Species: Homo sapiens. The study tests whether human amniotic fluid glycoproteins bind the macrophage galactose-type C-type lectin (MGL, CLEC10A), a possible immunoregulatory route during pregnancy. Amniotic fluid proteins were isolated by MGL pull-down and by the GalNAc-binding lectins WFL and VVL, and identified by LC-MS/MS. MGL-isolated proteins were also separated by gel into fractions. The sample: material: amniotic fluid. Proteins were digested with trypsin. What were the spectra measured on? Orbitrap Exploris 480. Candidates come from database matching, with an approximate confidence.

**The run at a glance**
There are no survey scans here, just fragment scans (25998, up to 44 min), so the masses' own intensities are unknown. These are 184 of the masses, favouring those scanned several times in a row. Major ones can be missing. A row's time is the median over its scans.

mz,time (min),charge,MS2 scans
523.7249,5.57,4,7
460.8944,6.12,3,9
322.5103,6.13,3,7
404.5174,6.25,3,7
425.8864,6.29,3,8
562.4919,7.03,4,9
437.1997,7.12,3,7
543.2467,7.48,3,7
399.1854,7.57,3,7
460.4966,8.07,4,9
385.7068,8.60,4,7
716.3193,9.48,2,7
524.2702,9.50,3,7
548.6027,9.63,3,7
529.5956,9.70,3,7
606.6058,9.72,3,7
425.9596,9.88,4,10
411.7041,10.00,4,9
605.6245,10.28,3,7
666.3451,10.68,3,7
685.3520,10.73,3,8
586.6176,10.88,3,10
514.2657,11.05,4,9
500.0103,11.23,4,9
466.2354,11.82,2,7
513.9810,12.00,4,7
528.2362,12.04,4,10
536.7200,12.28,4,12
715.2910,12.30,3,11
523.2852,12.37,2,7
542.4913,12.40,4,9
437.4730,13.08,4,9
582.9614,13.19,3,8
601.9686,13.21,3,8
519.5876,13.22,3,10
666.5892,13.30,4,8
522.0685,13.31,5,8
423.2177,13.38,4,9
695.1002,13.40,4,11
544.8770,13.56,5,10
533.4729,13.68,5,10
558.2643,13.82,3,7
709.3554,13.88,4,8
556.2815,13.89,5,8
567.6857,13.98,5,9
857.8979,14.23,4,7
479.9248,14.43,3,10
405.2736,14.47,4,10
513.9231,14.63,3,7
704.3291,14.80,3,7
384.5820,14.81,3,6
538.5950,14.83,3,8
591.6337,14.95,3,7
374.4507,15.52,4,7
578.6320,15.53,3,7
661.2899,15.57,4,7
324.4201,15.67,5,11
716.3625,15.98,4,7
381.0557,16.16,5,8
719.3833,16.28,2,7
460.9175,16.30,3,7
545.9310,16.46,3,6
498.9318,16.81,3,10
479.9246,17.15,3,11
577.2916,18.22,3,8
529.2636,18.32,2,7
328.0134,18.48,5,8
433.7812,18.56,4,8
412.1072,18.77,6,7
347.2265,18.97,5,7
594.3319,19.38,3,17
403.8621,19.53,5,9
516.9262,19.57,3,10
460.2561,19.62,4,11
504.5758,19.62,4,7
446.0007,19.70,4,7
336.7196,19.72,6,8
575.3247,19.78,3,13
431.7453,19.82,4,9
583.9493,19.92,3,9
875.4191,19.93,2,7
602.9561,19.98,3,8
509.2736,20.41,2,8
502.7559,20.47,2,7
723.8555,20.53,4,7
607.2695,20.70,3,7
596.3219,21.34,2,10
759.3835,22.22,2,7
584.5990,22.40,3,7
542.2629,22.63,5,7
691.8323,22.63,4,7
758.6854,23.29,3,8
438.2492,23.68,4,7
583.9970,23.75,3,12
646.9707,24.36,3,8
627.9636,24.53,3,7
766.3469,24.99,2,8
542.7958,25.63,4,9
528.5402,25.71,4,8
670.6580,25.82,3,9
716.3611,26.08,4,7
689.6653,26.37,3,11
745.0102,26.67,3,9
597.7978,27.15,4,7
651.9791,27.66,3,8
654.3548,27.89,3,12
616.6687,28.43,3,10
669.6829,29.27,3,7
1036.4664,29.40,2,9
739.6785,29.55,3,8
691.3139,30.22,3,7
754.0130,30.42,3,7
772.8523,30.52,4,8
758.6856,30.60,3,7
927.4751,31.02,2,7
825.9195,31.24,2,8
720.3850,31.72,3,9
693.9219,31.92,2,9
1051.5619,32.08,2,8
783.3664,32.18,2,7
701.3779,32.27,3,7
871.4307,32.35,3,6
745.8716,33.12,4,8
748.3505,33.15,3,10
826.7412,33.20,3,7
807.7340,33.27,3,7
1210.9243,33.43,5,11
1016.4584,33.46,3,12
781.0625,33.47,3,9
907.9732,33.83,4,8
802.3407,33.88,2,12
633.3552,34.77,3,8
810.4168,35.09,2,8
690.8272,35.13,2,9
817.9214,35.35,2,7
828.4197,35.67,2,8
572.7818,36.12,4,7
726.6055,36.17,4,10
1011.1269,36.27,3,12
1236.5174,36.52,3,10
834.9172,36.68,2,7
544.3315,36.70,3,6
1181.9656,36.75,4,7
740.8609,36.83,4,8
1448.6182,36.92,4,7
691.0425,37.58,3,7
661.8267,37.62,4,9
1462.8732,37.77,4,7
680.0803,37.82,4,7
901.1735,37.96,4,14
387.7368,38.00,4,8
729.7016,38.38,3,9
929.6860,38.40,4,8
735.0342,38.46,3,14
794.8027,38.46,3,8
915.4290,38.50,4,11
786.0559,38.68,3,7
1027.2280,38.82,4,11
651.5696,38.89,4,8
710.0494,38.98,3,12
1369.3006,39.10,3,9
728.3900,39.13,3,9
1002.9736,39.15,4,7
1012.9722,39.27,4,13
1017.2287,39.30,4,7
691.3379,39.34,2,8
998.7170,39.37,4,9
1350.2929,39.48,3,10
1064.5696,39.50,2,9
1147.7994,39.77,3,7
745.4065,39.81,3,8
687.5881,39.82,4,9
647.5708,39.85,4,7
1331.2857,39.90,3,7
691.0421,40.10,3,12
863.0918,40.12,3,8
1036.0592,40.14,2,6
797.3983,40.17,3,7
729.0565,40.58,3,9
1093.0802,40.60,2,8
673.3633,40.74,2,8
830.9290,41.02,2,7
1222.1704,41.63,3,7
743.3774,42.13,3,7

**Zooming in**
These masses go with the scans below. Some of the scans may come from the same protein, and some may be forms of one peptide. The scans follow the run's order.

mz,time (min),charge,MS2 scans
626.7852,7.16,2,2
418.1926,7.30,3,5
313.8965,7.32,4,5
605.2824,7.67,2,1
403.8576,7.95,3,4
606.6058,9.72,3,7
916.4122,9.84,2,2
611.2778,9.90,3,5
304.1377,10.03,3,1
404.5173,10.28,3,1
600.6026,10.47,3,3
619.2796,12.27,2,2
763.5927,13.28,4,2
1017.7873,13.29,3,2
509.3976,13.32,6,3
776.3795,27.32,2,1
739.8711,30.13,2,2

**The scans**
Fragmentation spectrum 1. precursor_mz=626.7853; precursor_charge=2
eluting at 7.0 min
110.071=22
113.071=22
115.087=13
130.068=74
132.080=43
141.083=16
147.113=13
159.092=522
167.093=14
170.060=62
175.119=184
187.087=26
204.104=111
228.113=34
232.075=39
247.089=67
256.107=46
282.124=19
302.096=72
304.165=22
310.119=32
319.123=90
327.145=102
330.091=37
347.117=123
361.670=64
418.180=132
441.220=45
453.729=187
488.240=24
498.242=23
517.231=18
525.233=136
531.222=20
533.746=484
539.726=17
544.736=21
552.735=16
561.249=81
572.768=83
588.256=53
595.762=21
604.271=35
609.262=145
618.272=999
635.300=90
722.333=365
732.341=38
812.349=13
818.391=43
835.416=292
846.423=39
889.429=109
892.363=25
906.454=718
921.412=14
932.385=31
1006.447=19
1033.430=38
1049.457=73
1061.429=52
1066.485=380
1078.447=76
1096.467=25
Call: WC[Carbamidomethyl]ALSH[Carbamidomethyl]HER
How sure: 70%
Competing matches: WC[Carbamidomethyl]ALSHH[Carbamidomethyl]ER, 5%
From: Serotransferrin (TF, P02787), if the peptide is right
Fragment annotation (top candidate):
* 175.12 = y1
* 304.17 = y2
* 441.22 = y3
* 635.30 = y4
* 722.33 = y5
* 361.67 = y5++
* 835.42 = y6
* 906.45 = y7
* 453.73 = y7++
* 1066.49 = y8
* 533.75 = y8++
* 347.12 = b2
* 618.27 = b5
* 812.35 = b6
* 1078.45 = b8
* 539.73 = b8++
* 818.39 = y6-NH3
* 889.43 = y7-NH3
* 1049.46 = y8-NH3
* 525.23 = y8-NH3++
* 319.12 = a2
* 232.08 = internal C[Carbamidomethyl]A
* 110.07 = immonium H
* 159.09 = immonium W

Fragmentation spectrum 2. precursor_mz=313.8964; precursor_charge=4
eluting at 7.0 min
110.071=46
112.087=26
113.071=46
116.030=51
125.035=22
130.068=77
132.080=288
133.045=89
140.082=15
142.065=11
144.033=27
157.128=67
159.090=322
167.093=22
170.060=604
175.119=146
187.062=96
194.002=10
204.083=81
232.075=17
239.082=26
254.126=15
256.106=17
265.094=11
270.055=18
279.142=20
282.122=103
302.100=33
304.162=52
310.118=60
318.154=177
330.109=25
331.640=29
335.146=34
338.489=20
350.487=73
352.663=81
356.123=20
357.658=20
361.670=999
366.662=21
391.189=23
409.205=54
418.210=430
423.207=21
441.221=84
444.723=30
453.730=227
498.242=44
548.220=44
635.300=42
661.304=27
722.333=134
Call: WC[Carbamidomethyl]ALSH[Carbamidomethyl]HER
How sure: 50%
Competing matches: WC[Carbamidomethyl]ALSHH[Carbamidomethyl]ER, 25%
From: Serotransferrin (TF, P02787), if the peptide is right
Fragment annotation (top candidate):
* 175.12 = y1
* 304.16 = y2
* 441.22 = y3
* 635.30 = y4
* 318.15 = y4++
* 722.33 = y5
* 361.67 = y5++
* 418.21 = y6++
* 279.14 = y6+++
* 453.73 = y7++
* 423.21 = y3-H2O
* 352.66 = y5-H2O++
* 409.21 = y6-H2O++
* 444.72 = y7-H2O++
* 232.08 = internal C[Carbamidomethyl]A
* 254.13 = internal SH[Carbamidomethyl]-CO
* 282.12 = internal SH[Carbamidomethyl]
* 548.22 = internal SH[Carbamidomethyl]HE
* 110.07 = immonium H
* 112.09 = immonium R-NH3
* 159.09 = immonium W

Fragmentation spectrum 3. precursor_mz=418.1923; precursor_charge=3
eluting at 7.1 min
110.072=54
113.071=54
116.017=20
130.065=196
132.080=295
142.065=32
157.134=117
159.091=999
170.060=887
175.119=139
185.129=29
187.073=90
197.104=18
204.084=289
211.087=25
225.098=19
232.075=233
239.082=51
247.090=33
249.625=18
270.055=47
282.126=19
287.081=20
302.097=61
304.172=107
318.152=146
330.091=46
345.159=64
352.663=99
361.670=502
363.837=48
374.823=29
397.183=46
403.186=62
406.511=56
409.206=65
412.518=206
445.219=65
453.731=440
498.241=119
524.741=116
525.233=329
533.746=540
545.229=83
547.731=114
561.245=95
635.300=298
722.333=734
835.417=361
Call: WC[Carbamidomethyl]ALSHH[Carbamidomethyl]ER
How sure: 60%
Competing matches: WC[Carbamidomethyl]ALSHHE[Carbamidomethyl]R, 15%
From: Serotransferrin (TF, P02787), if the peptide is right
Fragment annotation (top candidate):
* 175.12 = y1
* 498.24 = y3
* 249.63 = y3++
* 635.30 = y4
* 318.15 = y4++
* 722.33 = y5
* 361.67 = y5++
* 835.42 = y6
* 453.73 = y7++
* 533.75 = y8++
* 352.66 = y5-H2O++
* 409.21 = y6-H2O++
* 445.22 = y7-NH3++
* 524.74 = y8-H2O++
* 525.23 = y8-NH3++
* 412.52 = precursor-NH3+++
* 157.13 = internal AL-CO
* 185.13 = internal AL
* 197.10 = internal SH-CO
* 225.10 = internal SH
* 232.08 = internal C[Carbamidomethyl]A
* 345.16 = internal C[Carbamidomethyl]AL
* 110.07 = immonium H
* 159.09 = immonium W

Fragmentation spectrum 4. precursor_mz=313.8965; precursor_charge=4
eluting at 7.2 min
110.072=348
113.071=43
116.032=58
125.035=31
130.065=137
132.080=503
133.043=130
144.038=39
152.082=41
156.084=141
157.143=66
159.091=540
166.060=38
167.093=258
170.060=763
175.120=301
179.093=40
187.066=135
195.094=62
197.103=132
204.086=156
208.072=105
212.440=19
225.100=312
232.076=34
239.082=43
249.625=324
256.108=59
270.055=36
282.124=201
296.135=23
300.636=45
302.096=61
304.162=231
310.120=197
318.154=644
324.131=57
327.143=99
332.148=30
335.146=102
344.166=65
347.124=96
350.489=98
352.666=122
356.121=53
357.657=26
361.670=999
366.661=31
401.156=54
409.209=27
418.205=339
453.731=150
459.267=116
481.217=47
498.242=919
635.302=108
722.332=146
Call: WC[Carbamidomethyl]ALSHH[Carbamidomethyl]ER
How sure: 75%
From: Serotransferrin (TF, P02787), if the peptide is right
Fragment annotation:
* 175.12 = y1
* 304.16 = y2
* 498.24 = y3
* 249.63 = y3++
* 635.30 = y4
* 318.15 = y4++
* 212.44 = y4+++
* 722.33 = y5
* 361.67 = y5++
* 453.73 = y7++
* 481.22 = y3-NH3
* 352.67 = y5-H2O++
* 409.21 = y6-H2O++
* 197.10 = internal SH-CO
* 225.10 = internal SH
* 232.08 = internal C[Carbamidomethyl]A
* 296.14 = internal H[Carbamidomethyl]E-CO
* 324.13 = internal H[Carbamidomethyl]E
* 332.15 = internal HH[Carbamidomethyl]
* 110.07 = immonium H
* 133.04 = immonium C(cam)
* 159.09 = immonium W

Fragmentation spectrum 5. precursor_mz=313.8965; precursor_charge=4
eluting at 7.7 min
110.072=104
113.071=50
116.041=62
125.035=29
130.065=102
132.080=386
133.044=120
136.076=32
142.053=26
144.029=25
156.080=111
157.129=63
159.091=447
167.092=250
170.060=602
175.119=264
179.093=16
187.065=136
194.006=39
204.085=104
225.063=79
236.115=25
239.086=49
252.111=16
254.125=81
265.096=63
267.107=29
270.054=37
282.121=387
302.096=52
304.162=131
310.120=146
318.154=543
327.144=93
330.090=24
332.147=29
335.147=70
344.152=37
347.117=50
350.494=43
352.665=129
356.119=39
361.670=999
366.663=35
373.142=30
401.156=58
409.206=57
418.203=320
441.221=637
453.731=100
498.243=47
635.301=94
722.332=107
Call: WC[Carbamidomethyl]ALSH[Carbamidomethyl]HER
How sure: 50%
Competing matches: WC[Carbamidomethyl]ALSHH[Carbamidomethyl]ER, 25%
From: Serotransferrin (TF, P02787), if the peptide is right
Fragment annotation (top candidate):
* 175.12 = y1
* 304.16 = y2
* 441.22 = y3
* 635.30 = y4
* 318.15 = y4++
* 722.33 = y5
* 361.67 = y5++
* 453.73 = y7++
* 347.12 = b2
* 352.67 = y5-H2O++
* 409.21 = y6-H2O++
* 254.13 = internal SH[Carbamidomethyl]-CO
* 267.11 = internal HE
* 282.12 = internal SH[Carbamidomethyl]
* 332.15 = internal H[Carbamidomethyl]H
* 110.07 = immonium H
* 133.04 = immonium C(cam)
* 159.09 = immonium W

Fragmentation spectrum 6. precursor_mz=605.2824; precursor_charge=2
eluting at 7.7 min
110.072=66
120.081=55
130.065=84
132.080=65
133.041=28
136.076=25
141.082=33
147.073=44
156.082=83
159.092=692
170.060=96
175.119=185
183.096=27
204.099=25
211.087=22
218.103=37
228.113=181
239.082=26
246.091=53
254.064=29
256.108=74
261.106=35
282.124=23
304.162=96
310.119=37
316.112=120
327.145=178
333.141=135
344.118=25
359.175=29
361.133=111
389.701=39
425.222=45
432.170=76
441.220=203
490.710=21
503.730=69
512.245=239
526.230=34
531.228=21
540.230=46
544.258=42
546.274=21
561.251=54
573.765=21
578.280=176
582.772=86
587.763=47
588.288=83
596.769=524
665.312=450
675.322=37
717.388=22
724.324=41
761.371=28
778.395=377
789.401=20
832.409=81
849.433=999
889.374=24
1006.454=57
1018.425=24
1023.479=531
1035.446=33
Call: WC[Propionamide]ALSHHER
How sure: 90%
From: Serotransferrin (TF, P02787)
Fragment annotation:
* 175.12 = y1
* 304.16 = y2
* 441.22 = y3
* 578.28 = y4
* 665.31 = y5
* 778.40 = y6
* 389.70 = y6++
* 849.43 = y7
* 425.22 = y7++
* 1023.48 = y8
* 512.25 = y8++
* 361.13 = b2
* 432.17 = b3
* 1035.45 = b8
* 561.25 = y4-NH3
* 761.37 = y6-NH3
* 832.41 = y7-NH3
* 1006.45 = y8-NH3
* 503.73 = y8-NH3++
* 333.14 = a2
* 596.77 = precursor-NH3++
* 246.09 = internal C[Propionamide]A
* 359.18 = internal C[Propionamide]AL
* 110.07 = immonium H
* 159.09 = immonium W

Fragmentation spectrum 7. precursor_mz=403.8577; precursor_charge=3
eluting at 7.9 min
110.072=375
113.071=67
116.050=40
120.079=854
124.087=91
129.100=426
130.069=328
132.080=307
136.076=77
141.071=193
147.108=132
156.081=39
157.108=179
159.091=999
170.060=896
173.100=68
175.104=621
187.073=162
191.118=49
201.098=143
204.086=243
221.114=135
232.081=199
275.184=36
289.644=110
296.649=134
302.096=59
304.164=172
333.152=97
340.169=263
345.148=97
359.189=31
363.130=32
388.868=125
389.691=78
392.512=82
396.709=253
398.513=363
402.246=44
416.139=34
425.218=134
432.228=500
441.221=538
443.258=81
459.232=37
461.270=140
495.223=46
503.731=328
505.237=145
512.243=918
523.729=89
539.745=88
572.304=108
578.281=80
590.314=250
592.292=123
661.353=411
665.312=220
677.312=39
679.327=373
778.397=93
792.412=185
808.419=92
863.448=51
Call: not identified

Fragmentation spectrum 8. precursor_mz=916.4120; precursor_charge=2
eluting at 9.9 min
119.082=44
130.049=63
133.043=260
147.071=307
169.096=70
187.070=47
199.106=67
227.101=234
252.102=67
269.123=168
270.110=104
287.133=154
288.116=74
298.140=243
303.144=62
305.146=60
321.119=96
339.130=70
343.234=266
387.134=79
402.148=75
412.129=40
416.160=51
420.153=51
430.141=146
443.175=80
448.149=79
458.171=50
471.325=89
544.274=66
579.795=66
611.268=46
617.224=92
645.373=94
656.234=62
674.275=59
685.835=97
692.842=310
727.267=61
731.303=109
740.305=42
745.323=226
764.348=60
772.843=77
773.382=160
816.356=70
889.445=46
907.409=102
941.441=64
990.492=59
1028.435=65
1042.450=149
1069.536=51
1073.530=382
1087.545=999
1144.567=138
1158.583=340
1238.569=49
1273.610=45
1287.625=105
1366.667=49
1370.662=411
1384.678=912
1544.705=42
Call: EGTC[Carbamidomethyl]PEAPTDEC[Propionamide]KPVK
How sure: 90%
From: Serotransferrin (TF, P02787)
Fragment annotation:
* 343.23 = y3
* 471.33 = y4
* 645.37 = y5
* 889.45 = y7
* 990.49 = y8
* 1087.55 = y9
* 544.27 = y9++
* 1158.58 = y10
* 579.80 = y10++
* 1287.63 = y11
* 1384.68 = y12
* 692.84 = y12++
* 1544.71 = y13
* 187.07 = b2
* 288.12 = b3
* 448.15 = b4
* 1069.54 = y9-H2O
* 1366.67 = y12-H2O
* 764.35 = y13-NH3++
* 270.11 = b3-H2O
* 430.14 = b4-H2O
* 656.23 = b6-H2O
* 727.27 = b7-H2O
* 420.15 = a4
* 907.41 = precursor-H2O++
* 169.10 = internal AP
* 199.11 = internal PT
* 227.10 = internal PE
* 298.14 = internal PEA
* 387.13 = internal C[Carbamidomethyl]PE
* 416.16 = internal GTC[Carbamidomethyl]P
* 443.18 = internal PTDE
* 458.17 = internal C[Carbamidomethyl]PEA
* 611.27 = internal PEAPTD
* 617.22 = internal PTDEC[Propionamide]
* 745.32 = internal PTDEC[Propionamide]K
* 133.04 = immonium C(cam)

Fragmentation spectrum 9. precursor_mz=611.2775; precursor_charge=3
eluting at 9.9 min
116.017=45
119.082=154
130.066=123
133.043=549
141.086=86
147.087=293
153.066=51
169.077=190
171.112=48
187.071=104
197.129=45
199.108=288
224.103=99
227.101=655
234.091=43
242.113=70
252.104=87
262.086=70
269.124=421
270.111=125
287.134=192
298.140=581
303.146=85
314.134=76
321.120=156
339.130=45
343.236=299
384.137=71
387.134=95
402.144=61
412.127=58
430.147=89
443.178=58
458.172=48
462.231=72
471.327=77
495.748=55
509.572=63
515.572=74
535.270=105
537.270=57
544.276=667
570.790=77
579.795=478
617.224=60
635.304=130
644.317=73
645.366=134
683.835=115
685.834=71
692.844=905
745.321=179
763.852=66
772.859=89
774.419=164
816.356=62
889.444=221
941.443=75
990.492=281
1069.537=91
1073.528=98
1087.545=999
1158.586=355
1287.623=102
The same neutral mass as scan 8, at another charge and at about the same time. Shared peaks include scan 8's y7, y8, y9, y9++, y10, y10++, y11 and y12++.
Call: EGTC[Carbamidomethyl]PEAPTDEC[Propionamide]KPVK
How sure: 75%
From: Serotransferrin (TF, P02787), if the peptide is right
Fragment annotation:
* 343.24 = y3
* 471.33 = y4
* 774.42 = y6
* 889.44 = y7
* 990.49 = y8
* 495.75 = y8++
* 1087.55 = y9
* 544.28 = y9++
* 1158.59 = y10
* 579.80 = y10++
* 1287.62 = y11
* 644.32 = y11++
* 692.84 = y12++
* 772.86 = y13++
* 515.57 = y13+++
* 187.07 = b2
* 1069.54 = y9-H2O
* 535.27 = y9-H2O++
* 570.79 = y10-H2O++
* 635.30 = y11-H2O++
* 683.84 = y12-H2O++
* 763.85 = y13-H2O++
* 270.11 = b3-H2O
* 171.11 = internal PT-CO
* 197.13 = internal PV
* 199.11 = internal PT
* 227.10 = internal PE
* 234.09 = internal TC[Carbamidomethyl]-CO
* 262.09 = internal TC[Carbamidomethyl]
* 298.14 = internal PEA
* 303.15 = internal C[Propionamide]K
* 314.13 = internal PTD
* 387.13 = internal C[Carbamidomethyl]PE
* 443.18 = internal PTDE
* 458.17 = internal C[Carbamidomethyl]PEA
* 617.22 = internal PTDEC[Propionamide]
* 745.32 = internal PTDEC[Propionamide]K
* 133.04 = immonium C(cam)

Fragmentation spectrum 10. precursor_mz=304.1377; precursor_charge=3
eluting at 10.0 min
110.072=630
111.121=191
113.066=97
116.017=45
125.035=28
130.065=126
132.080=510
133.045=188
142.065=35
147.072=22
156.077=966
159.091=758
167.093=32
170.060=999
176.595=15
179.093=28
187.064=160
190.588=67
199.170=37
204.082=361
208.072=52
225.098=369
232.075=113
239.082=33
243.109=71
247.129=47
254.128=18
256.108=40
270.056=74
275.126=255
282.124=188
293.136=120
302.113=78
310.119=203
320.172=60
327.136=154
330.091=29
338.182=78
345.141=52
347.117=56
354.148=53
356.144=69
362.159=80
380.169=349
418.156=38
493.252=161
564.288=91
Call: WC[Carbamidomethyl]ALSHH
How sure: 98%
From: Serotransferrin (TF, P02787)
Fragment annotation:
* 156.08 = y1
* 293.14 = y2
* 147.07 = y2++
* 380.17 = y3
* 190.59 = y3++
* 493.25 = y4
* 247.13 = y4++
* 564.29 = y5
* 347.12 = b2
* 418.16 = b3
* 275.13 = y2-H2O
* 362.16 = y3-H2O
* 204.08 = internal C[Carbamidomethyl]A-CO
* 225.10 = internal SH
* 232.08 = internal C[Carbamidomethyl]A
* 320.17 = internal LSH-H2O
* 338.18 = internal LSH
* 110.07 = immonium H
* 159.09 = immonium W

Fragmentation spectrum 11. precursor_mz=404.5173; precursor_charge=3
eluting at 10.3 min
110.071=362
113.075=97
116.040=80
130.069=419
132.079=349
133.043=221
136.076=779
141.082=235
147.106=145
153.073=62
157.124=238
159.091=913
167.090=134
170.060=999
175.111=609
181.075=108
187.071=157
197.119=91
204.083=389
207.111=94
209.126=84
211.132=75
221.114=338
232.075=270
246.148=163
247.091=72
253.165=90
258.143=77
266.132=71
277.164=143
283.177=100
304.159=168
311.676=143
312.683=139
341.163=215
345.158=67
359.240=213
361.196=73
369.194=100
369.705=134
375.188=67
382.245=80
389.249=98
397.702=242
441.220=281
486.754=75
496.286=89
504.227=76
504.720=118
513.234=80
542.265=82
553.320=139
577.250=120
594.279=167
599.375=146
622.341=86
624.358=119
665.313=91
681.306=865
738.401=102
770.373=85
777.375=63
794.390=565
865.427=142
Relative to scan 6, this peptide measures about 1.98 Da heavier. The peaks in common include scan 6's y2 and y3. Shifted by that mass, divided by the ion's charge: that scan's y8++ to 513.23.
Call: WC[Carbamidomethyl]ALSH[Oxidation]HER
How sure: 90%
From: Serotransferrin (TF, P02787)
Fragment annotation:
* 304.16 = y2
* 441.22 = y3
* 221.11 = y3++
* 594.28 = y4
* 681.31 = y5
* 794.39 = y6
* 397.70 = y6++
* 865.43 = y7
* 513.23 = y8++
* 577.25 = y4-NH3
* 504.23 = y8-H2O++
* 504.72 = y8-NH3++
* 345.16 = internal C[Carbamidomethyl]AL
* 110.07 = immonium H
* 133.04 = immonium C(cam)
* 159.09 = immonium W

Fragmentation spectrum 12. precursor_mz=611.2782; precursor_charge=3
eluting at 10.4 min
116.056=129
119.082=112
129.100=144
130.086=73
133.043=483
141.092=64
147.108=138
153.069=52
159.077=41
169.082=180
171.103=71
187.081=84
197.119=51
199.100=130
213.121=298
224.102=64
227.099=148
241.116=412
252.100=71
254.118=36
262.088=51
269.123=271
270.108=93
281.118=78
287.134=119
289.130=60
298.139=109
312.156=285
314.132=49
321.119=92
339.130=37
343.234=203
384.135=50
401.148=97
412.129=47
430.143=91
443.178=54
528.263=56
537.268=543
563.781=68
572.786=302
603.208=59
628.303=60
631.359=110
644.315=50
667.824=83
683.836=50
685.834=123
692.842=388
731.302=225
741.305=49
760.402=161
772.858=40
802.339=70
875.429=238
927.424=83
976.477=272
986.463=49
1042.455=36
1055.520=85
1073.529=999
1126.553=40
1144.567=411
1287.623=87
Same neutral mass as scan 8, in a different charge state and at about the same time. A modification may sit on another residue here, which would move the fragments between the two sites. The peaks in common include scan 8's y3, y11 and y12++.
Call: EGTC[Carbamidomethyl]PE[Methyl]APTDEC[Carbamidomethyl]KPVK
How sure: 90%
From: Serotransferrin (TF, P02787)
Fragment annotation:
* 343.23 = y3
* 631.36 = y5
* 760.40 = y6
* 875.43 = y7
* 976.48 = y8
* 1073.53 = y9
* 537.27 = y9++
* 1144.57 = y10
* 572.79 = y10++
* 1287.62 = y11
* 644.32 = y11++
* 692.84 = y12++
* 772.86 = y13++
* 129.10 = y1-H2O
* 130.09 = y1-NH3
* 1055.52 = y9-H2O
* 528.26 = y9-H2O++
* 1126.55 = y10-H2O
* 563.78 = y10-H2O++
* 683.84 = y12-H2O++
* 270.11 = b3-H2O
* 430.14 = b4-H2O
* 159.08 = a2
* 213.12 = internal PE[Methyl]-CO
* 241.12 = internal PE[Methyl]
* 262.09 = internal TC[Carbamidomethyl]
* 312.16 = internal PE[Methyl]A
* 314.13 = internal PTD
* 401.15 = internal C[Carbamidomethyl]PE[Methyl]
* 443.18 = internal PTDE
* 603.21 = internal PTDEC[Carbamidomethyl]
* 731.30 = internal PTDEC[Carbamidomethyl]K
* 133.04 = immonium C(cam)

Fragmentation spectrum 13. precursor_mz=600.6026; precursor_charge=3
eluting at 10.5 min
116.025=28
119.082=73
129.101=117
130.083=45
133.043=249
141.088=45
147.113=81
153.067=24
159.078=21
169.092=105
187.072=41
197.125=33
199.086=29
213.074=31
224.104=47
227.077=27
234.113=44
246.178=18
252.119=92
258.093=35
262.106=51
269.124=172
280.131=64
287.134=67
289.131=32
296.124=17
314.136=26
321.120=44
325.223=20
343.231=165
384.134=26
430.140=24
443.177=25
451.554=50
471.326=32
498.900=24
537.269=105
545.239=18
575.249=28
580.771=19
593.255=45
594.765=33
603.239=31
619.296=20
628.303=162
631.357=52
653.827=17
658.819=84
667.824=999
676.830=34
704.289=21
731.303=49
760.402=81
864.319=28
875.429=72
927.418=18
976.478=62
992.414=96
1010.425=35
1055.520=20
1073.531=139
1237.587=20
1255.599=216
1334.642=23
Call: no confident match

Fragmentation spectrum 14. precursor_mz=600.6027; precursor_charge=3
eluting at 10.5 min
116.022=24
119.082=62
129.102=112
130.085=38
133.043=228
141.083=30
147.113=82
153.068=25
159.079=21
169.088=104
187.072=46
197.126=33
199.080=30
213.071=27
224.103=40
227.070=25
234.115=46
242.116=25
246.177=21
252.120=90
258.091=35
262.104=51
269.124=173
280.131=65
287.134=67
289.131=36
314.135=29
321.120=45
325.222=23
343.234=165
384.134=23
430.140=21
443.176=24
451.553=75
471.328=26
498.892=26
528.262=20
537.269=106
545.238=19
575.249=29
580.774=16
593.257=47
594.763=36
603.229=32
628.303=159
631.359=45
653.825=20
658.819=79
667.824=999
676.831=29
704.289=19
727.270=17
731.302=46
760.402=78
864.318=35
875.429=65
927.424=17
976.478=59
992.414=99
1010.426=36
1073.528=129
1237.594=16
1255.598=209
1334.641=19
Against scan 8, this peptide measures about 32.02 Da lighter. Recurring here: that scan's b2, y3 and y4. Moved by the same mass, divided by the ion's charge: that scan's y11 to 1255.60, y12++ to 676.83.
Call: EGTC[Carbamidomethyl]PE[Dehydrated]APTDEC[Carbamidomethyl]KPVK
How sure: 90%
From: Serotransferrin (TF, P02787)
Fragment annotation:
* 147.11 = y1
* 343.23 = y3
* 471.33 = y4
* 631.36 = y5
* 760.40 = y6
* 875.43 = y7
* 976.48 = y8
* 1073.53 = y9
* 537.27 = y9++
* 1255.60 = y11
* 628.30 = y11++
* 676.83 = y12++
* 187.07 = b2
* 727.27 = b7
* 129.10 = y1-H2O
* 130.09 = y1-NH3
* 325.22 = y3-H2O
* 528.26 = y9-H2O++
* 1237.59 = y11-H2O
* 1334.64 = y12-H2O
* 667.82 = y12-H2O++
* 430.14 = b4-H2O
* 159.08 = a2
* 197.13 = internal PV
* 258.09 = internal C[Carbamidomethyl]P
* 280.13 = internal PE[Dehydrated]A
* 289.13 = internal C[Carbamidomethyl]K
* 314.14 = internal PTD
* 443.18 = internal PTDE
* 593.26 = internal PE[Dehydrated]APTD
* 731.30 = internal PTDEC[Carbamidomethyl]K
* 133.04 = immonium C(cam)

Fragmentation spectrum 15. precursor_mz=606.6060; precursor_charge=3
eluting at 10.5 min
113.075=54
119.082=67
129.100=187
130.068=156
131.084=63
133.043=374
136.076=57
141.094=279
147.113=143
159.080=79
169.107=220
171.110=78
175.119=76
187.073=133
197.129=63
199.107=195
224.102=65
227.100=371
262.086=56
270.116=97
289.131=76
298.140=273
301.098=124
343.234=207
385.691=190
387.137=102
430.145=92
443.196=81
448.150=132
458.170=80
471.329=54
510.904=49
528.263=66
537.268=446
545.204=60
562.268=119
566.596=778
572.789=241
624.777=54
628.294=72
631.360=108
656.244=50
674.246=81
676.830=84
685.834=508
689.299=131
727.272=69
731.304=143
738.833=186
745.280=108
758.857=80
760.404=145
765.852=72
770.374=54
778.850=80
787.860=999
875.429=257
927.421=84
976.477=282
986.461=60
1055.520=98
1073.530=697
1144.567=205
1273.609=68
Against scan 8, the neutral mass is about 14.01 Da lighter. Recurring here: that scan's b2, b4, y3 and y4. Shifted by that mass, divided by the ion's charge: that scan's y5 to 631.36, y7 to 875.43, y8 to 976.48, y9 to 1073.53, y9++ to 537.27.
Call: EGTC[Carbamidomethyl]PEAPTDEC[Carbamidomethyl]KPVK
How sure: 99%
From: Serotransferrin (TF, P02787)
Fragment annotation:
* 147.11 = y1
* 343.23 = y3
* 471.33 = y4
* 631.36 = y5
* 760.40 = y6
* 875.43 = y7
* 976.48 = y8
* 1073.53 = y9
* 537.27 = y9++
* 1144.57 = y10
* 572.79 = y10++
* 1273.61 = y11
* 685.83 = y12++
* 765.85 = y13++
* 510.90 = y13+++
* 187.07 = b2
* 448.15 = b4
* 545.20 = b5
* 674.25 = b6
* 745.28 = b7
* 1055.52 = y9-H2O
* 528.26 = y9-H2O++
* 676.83 = y12-H2O++
* 727.27 = b7-H2O
* 197.13 = internal PV
* 199.11 = internal PT
* 262.09 = internal TC[Carbamidomethyl]
* 289.13 = internal C[Carbamidomethyl]K
* 298.14 = internal PEA
* 387.14 = internal C[Carbamidomethyl]PE
* 458.17 = internal C[Carbamidomethyl]PEA
* 731.30 = internal PTDEC[Carbamidomethyl]K
* 133.04 = immonium C(cam)

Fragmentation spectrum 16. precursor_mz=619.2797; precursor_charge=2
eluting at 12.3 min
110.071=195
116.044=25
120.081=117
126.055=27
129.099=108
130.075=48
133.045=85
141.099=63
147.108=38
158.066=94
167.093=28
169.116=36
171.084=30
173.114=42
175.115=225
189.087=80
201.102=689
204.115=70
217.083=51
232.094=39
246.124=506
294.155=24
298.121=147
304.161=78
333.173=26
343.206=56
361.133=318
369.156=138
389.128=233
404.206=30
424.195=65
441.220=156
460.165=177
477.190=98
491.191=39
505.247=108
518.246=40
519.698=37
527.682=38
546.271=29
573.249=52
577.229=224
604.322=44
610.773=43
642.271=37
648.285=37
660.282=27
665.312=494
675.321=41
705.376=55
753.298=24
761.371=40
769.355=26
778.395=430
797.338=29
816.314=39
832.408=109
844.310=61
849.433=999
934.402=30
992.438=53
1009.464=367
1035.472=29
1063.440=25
Against scan 6, this peptide measures about 27.99 Da heavier. Shared peaks include that scan's y2, y3, y5, y6 and y7. Shifted by that mass: scan 6's b2 to 389.13, b3 to 460.17, b8 to 1063.44.
Call: [Acetyl]-WC[Carbamidomethyl]ALSHHER
How sure: 90%
From: Serotransferrin (TF, P02787)
Fragment annotation:
* 304.16 = y2
* 441.22 = y3
* 665.31 = y5
* 778.40 = y6
* 849.43 = y7
* 1009.46 = y8
* 389.13 = b2
* 460.17 = b3
* 573.25 = b4
* 660.28 = b5
* 797.34 = b6
* 934.40 = b7
* 1063.44 = b8
* 424.20 = y3-NH3
* 648.29 = y5-NH3
* 761.37 = y6-NH3
* 832.41 = y7-NH3
* 992.44 = y8-NH3
* 642.27 = b5-H2O
* 201.10 = a1
* 361.13 = a2
* 610.77 = precursor-NH3++
* 110.07 = immonium H
* 133.05 = immonium C(cam)

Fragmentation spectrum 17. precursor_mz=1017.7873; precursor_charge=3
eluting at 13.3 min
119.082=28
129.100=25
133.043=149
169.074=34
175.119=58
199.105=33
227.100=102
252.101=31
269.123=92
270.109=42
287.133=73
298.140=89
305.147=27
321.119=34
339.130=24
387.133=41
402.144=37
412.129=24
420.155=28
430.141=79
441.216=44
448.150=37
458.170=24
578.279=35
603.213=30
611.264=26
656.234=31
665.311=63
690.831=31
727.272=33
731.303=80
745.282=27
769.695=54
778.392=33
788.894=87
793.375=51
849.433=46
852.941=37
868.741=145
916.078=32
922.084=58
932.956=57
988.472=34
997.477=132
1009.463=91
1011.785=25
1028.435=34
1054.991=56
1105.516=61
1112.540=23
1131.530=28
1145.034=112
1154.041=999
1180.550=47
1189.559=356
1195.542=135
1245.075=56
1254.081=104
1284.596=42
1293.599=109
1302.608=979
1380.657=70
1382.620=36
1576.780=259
Against scan 15, this peptide measures about 1233.54 Da heavier. Recurring here: that scan's b4 and b7. Shifted by that mass, divided by the ion's charge: that scan's y1 to 1380.66 (y10 here), y3 to 1576.78 (y12 here), y9++ to 1154.04 (y18++ here), y10++ to 1189.56 (y19++ here), y12++ to 1302.61 (y21++ here).
Call: EGTC[Carbamidomethyl]PEAPTDEC[Carbamidomethyl]KPVK[Carbamidomethyl]WC[Carbamidomethyl]ALSHHER
How sure: 90%
From: Serotransferrin (TF, P02787)
Fragment annotation:
* 175.12 = y1
* 441.22 = y3
* 578.28 = y4
* 665.31 = y5
* 778.39 = y6
* 849.43 = y7
* 1009.46 = y8
* 1195.54 = y9
* 1380.66 = y10
* 690.83 = y10++
* 1576.78 = y12
* 788.89 = y12++
* 852.94 = y13++
* 932.96 = y14++
* 997.48 = y15++
* 1054.99 = y16++
* 1105.52 = y17++
* 1154.04 = y18++
* 1189.56 = y19++
* 1254.08 = y20++
* 1302.61 = y21++
* 1382.62 = y22++
* 922.08 = y22+++
* 448.15 = b4
* 745.28 = b7
* 287.13 = y2-NH3
* 988.47 = y15-H2O++
* 1145.03 = y18-H2O++
* 1180.55 = y19-H2O++
* 1245.08 = y20-H2O++
* 1293.60 = y21-H2O++
* 270.11 = b3-H2O
* 430.14 = b4-H2O
* 656.23 = b6-H2O
* 727.27 = b7-H2O
* 420.16 = a4
* 1011.79 = precursor-H2O+++
* 298.14 = internal PEA
* 387.13 = internal C[Carbamidomethyl]PE
* 458.17 = internal C[Carbamidomethyl]PEA
* 611.26 = internal PEAPTD
* 731.30 = internal PTDEC[Carbamidomethyl]K
* 133.04 = immonium C(cam)

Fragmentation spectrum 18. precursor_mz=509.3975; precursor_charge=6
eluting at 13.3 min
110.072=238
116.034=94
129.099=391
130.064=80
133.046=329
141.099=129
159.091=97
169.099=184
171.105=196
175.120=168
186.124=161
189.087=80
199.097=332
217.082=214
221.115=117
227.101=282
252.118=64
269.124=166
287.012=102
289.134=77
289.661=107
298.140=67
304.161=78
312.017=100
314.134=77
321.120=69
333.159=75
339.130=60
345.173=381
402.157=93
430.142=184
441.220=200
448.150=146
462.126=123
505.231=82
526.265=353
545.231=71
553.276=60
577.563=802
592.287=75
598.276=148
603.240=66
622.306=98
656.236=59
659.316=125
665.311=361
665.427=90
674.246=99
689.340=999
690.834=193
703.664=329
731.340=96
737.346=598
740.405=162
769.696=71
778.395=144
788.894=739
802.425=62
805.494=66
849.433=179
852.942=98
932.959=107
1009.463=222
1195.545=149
The same neutral mass as scan 17, in a different charge state and at about the same time. Recurring here: that scan's y6, y7, y8, y9, y10++, y12++, y13++ and y14++.
Call: EGTC[Carbamidomethyl]PEAPTDEC[Carbamidomethyl]KPVK[Carbamidomethyl]WC[Carbamidomethyl]ALSHHER
How sure: 90%
From: Serotransferrin (TF, P02787)
Fragment annotation:
* 175.12 = y1
* 304.16 = y2
* 441.22 = y3
* 221.12 = y3++
* 665.31 = y5
* 333.16 = y5++
* 778.40 = y6
* 849.43 = y7
* 1009.46 = y8
* 505.23 = y8++
* 1195.55 = y9
* 598.28 = y9++
* 690.83 = y10++
* 788.89 = y12++
* 526.27 = y12+++
* 852.94 = y13++
* 932.96 = y14++
* 622.31 = y14+++
* 703.66 = y16+++
* 737.35 = y17+++
* 769.70 = y18+++
* 448.15 = b4
* 674.25 = b6
* 430.14 = b4-H2O
* 656.24 = b6-H2O
* 189.09 = internal TD-CO
* 217.08 = internal TD
* 227.10 = internal PE
* 289.13 = internal C[Carbamidomethyl]K
* 298.14 = internal PEA
* 314.13 = internal PTD
* 110.07 = immonium H
* 159.09 = immonium W

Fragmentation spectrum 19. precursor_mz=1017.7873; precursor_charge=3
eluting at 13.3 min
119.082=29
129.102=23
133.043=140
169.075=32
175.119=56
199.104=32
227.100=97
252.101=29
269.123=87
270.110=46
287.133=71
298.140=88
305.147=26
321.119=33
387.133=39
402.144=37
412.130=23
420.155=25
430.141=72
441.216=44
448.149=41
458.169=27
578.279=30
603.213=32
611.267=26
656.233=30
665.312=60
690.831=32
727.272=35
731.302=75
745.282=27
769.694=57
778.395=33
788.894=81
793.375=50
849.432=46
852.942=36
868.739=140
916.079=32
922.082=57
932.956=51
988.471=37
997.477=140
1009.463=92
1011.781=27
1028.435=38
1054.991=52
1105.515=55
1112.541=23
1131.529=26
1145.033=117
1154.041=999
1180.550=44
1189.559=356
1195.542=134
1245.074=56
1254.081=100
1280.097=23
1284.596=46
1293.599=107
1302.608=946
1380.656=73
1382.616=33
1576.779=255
Same precursor as scan 17 and at about the same time. Recurring here: scan 17's y16++, y17++, y18++, y19++, y20++, y21++, y22++ and y22+++.
Call: EGTC[Carbamidomethyl]PEAPTDEC[Carbamidomethyl]KPVK[Carbamidomethyl]WC[Carbamidomethyl]ALSHHER
How sure: 90%
From: Serotransferrin (TF, P02787)
Fragment annotation:
* 175.12 = y1
* 441.22 = y3
* 578.28 = y4
* 665.31 = y5
* 778.40 = y6
* 849.43 = y7
* 1009.46 = y8
* 1195.54 = y9
* 1380.66 = y10
* 690.83 = y10++
* 1576.78 = y12
* 788.89 = y12++
* 852.94 = y13++
* 932.96 = y14++
* 997.48 = y15++
* 1054.99 = y16++
* 1105.52 = y17++
* 1154.04 = y18++
* 1189.56 = y19++
* 1254.08 = y20++
* 1302.61 = y21++
* 1382.62 = y22++
* 922.08 = y22+++
* 448.15 = b4
* 745.28 = b7
* 287.13 = y2-NH3
* 988.47 = y15-H2O++
* 1145.03 = y18-H2O++
* 1180.55 = y19-H2O++
* 1245.07 = y20-H2O++
* 1293.60 = y21-H2O++
* 270.11 = b3-H2O
* 430.14 = b4-H2O
* 656.23 = b6-H2O
* 727.27 = b7-H2O
* 420.16 = a4
* 1011.78 = precursor-H2O+++
* 298.14 = internal PEA
* 387.13 = internal C[Carbamidomethyl]PE
* 458.17 = internal C[Carbamidomethyl]PEA
* 611.27 = internal PEAPTD
* 731.30 = internal PTDEC[Carbamidomethyl]K
* 133.04 = immonium C(cam)

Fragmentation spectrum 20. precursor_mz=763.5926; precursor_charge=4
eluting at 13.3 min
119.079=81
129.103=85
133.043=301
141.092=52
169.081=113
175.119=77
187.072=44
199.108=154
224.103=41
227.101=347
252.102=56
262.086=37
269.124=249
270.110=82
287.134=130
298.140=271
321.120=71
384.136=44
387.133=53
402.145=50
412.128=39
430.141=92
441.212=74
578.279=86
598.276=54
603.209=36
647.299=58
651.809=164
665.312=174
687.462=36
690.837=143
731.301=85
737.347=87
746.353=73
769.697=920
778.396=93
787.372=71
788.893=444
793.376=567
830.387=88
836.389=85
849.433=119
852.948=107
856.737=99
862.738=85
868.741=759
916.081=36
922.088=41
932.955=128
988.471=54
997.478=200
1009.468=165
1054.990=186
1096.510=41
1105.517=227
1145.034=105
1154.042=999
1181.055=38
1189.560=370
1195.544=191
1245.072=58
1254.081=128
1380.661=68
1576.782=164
Same neutral mass as scan 18, at another charge and at about the same time. Recurring here: scan 18's y9, y9++, y10++, y12++, y13++, y14++, y17+++ and y18+++.
Call: EGTC[Carbamidomethyl]PEAPTDEC[Carbamidomethyl]KPVK[Carbamidomethyl]WC[Carbamidomethyl]ALSHHER
How sure: 90%
From: Serotransferrin (TF, P02787)
Fragment annotation:
* 175.12 = y1
* 578.28 = y4
* 665.31 = y5
* 778.40 = y6
* 849.43 = y7
* 1009.47 = y8
* 1195.54 = y9
* 598.28 = y9++
* 1380.66 = y10
* 690.84 = y10++
* 1576.78 = y12
* 788.89 = y12++
* 852.95 = y13++
* 932.96 = y14++
* 997.48 = y15++
* 1054.99 = y16++
* 1105.52 = y17++
* 737.35 = y17+++
* 1154.04 = y18++
* 769.70 = y18+++
* 1189.56 = y19++
* 793.38 = y19+++
* 1254.08 = y20++
* 836.39 = y20+++
* 868.74 = y21+++
* 922.09 = y22+++
* 187.07 = b2
* 287.13 = y2-NH3
* 647.30 = y5-H2O
* 988.47 = y15-H2O++
* 1096.51 = y17-H2O++
* 1145.03 = y18-H2O++
* 1181.06 = y19-NH3++
* 1245.07 = y20-H2O++
* 270.11 = b3-H2O
* 430.14 = b4-H2O
* 199.11 = internal PT
* 227.10 = internal PE
* 262.09 = internal TC[Carbamidomethyl]
* 298.14 = internal PEA
* 387.13 = internal C[Carbamidomethyl]PE
* 603.21 = internal PTDEC[Carbamidomethyl]
* 731.30 = internal PTDEC[Carbamidomethyl]K
* 133.04 = immonium C(cam)

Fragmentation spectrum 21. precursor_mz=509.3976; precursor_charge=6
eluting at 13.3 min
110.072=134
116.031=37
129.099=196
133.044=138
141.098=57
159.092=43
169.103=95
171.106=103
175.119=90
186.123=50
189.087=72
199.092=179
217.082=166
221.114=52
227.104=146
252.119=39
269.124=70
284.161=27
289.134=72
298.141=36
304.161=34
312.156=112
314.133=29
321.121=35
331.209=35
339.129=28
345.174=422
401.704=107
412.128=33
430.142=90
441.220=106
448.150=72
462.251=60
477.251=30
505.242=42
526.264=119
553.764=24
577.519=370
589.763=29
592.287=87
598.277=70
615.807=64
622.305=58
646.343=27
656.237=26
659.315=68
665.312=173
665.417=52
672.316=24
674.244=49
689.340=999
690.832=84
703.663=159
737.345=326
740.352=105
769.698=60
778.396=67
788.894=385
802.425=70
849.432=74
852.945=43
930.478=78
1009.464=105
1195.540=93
The same precursor as scan 18 and at about the same time. The peaks in common include scan 18's y10++, y12++, y12+++, y13++, y14+++, y16+++, y17+++ and y18+++.
Call: EGTC[Carbamidomethyl]PEAPTDEC[Carbamidomethyl]KPVK[Carbamidomethyl]WC[Carbamidomethyl]ALSHHER
How sure: 90%
From: Serotransferrin (TF, P02787)
Fragment annotation:
* 175.12 = y1
* 304.16 = y2
* 441.22 = y3
* 221.11 = y3++
* 665.31 = y5
* 778.40 = y6
* 849.43 = y7
* 1009.46 = y8
* 1195.54 = y9
* 598.28 = y9++
* 690.83 = y10++
* 788.89 = y12++
* 526.26 = y12+++
* 852.95 = y13++
* 622.31 = y14+++
* 703.66 = y16+++
* 737.35 = y17+++
* 769.70 = y18+++
* 448.15 = b4
* 674.24 = b6
* 589.76 = y9-NH3++
* 430.14 = b4-H2O
* 656.24 = b6-H2O
* 298.14 = internal PEA
* 314.13 = internal PTD
* 110.07 = immonium H
* 133.04 = immonium C(cam)
* 159.09 = immonium W

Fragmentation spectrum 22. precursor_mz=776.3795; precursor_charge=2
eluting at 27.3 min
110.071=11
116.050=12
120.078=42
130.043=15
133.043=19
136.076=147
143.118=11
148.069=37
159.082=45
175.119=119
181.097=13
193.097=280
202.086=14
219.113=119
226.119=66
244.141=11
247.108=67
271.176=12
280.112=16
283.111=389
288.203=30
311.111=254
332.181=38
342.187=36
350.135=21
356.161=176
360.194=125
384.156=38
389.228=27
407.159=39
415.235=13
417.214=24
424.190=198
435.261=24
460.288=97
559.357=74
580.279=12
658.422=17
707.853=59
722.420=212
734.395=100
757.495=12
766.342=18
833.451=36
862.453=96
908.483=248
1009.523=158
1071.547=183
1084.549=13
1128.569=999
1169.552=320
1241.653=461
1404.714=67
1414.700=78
Call: M[Oxidation]YLGYE[Carbamidomethyl]YVTAIR
How sure: 90%
From: Serotransferrin (TF, P02787)
Fragment annotation:
* 175.12 = y1
* 288.20 = y2
* 460.29 = y4
* 559.36 = y5
* 722.42 = y6
* 908.48 = y7
* 1071.55 = y8
* 1128.57 = y9
* 1241.65 = y10
* 1404.71 = y11
* 424.19 = b3
* 271.18 = y2-NH3
* 247.11 = b2-CH4SO
* 360.19 = b3-CH4SO
* 417.21 = b4-CH4SO
* 580.28 = b5-CH4SO
* 766.34 = b6-CH4SO
* 283.11 = a2
* 350.14 = internal YE[Carbamidomethyl]
* 407.16 = internal GYE[Carbamidomethyl]
* 136.08 = immonium Y

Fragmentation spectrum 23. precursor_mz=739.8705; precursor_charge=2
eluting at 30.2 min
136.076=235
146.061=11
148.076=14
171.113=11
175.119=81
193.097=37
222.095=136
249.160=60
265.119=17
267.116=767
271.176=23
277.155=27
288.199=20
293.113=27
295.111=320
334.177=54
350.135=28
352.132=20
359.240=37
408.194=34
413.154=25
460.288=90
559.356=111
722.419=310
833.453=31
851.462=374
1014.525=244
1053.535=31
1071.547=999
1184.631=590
Against scan 22, this peptide measures about 73.02 Da lighter. Shared peaks include scan 22's y1, y2, y4, y5 and y6.
Call: MYLGYEYVTAIR
How sure: 99%
From: Serotransferrin (TF, P02787)
Fragment annotation:
* 175.12 = y1
* 288.20 = y2
* 359.24 = y3
* 460.29 = y4
* 559.36 = y5
* 722.42 = y6
* 851.46 = y7
* 1014.53 = y8
* 1071.55 = y9
* 1184.63 = y10
* 295.11 = b2
* 408.19 = b3
* 271.18 = y2-NH3
* 833.45 = y7-H2O
* 1053.54 = y9-H2O
* 267.12 = a2
* 171.11 = internal LG
* 249.16 = internal YL-CO
* 265.12 = internal YE-CO
* 277.16 = internal YL
* 293.11 = internal YE
* 334.18 = internal YLG
* 350.14 = internal GYE
* 136.08 = immonium Y

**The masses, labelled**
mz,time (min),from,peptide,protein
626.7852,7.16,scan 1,WC[Carbamidomethyl]ALSH[Carbamidomethyl]HER (uncertain),"TF, if the peptide is right"
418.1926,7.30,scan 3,WC[Carbamidomethyl]ALSHH[Carbamidomethyl]ER (uncertain),"TF, if the peptide is right"
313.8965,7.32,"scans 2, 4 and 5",WC[Carbamidomethyl]ALSHH[Carbamidomethyl]ER (uncertain),"TF, if the peptide is right"
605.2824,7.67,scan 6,WC[Propionamide]ALSHHER,TF
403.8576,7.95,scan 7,unlabelled,-
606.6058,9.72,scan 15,EGTC[Carbamidomethyl]PEAPTDEC[Carbamidomethyl]KPVK,TF
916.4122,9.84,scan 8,EGTC[Carbamidomethyl]PEAPTDEC[Propionamide]KPVK,TF
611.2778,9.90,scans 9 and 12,EGTC[Carbamidomethyl]PE[Methyl]APTDEC[Carbamidomethyl]KPVK,TF
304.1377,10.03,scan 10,WC[Carbamidomethyl]ALSHH,TF
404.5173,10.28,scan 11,WC[Carbamidomethyl]ALSH[Oxidation]HER,TF
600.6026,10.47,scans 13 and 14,EGTC[Carbamidomethyl]PE[Dehydrated]APTDEC[Carbamidomethyl]KPVK,TF
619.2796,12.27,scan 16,[Acetyl]-WC[Carbamidomethyl]ALSHHER,TF
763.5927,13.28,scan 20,EGTC[Carbamidomethyl]PEAPTDEC[Carbamidomethyl]KPVK[Carbamidomethyl]WC[Carbamidomethyl]ALSHHER,TF
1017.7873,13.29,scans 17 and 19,EGTC[Carbamidomethyl]PEAPTDEC[Carbamidomethyl]KPVK[Carbamidomethyl]WC[Carbamidomethyl]ALSHHER,TF
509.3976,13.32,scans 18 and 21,EGTC[Carbamidomethyl]PEAPTDEC[Carbamidomethyl]KPVK[Carbamidomethyl]WC[Carbamidomethyl]ALSHHER,TF
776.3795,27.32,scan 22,M[Oxidation]YLGYE[Carbamidomethyl]YVTAIR,TF
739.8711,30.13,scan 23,MYLGYEYVTAIR,TF

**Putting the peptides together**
- Scans 6, 8, 10, 11, 12, 14, 15, 16, 17, 18, 19, 20, 21, 22 and 23: 5 peptides of Serotransferrin (TF, P02787). These scans cover residues 332-343 and 347-371 of its 698 residues. Scans 1, 2, 3, 4, 5 and 9 may belong here too.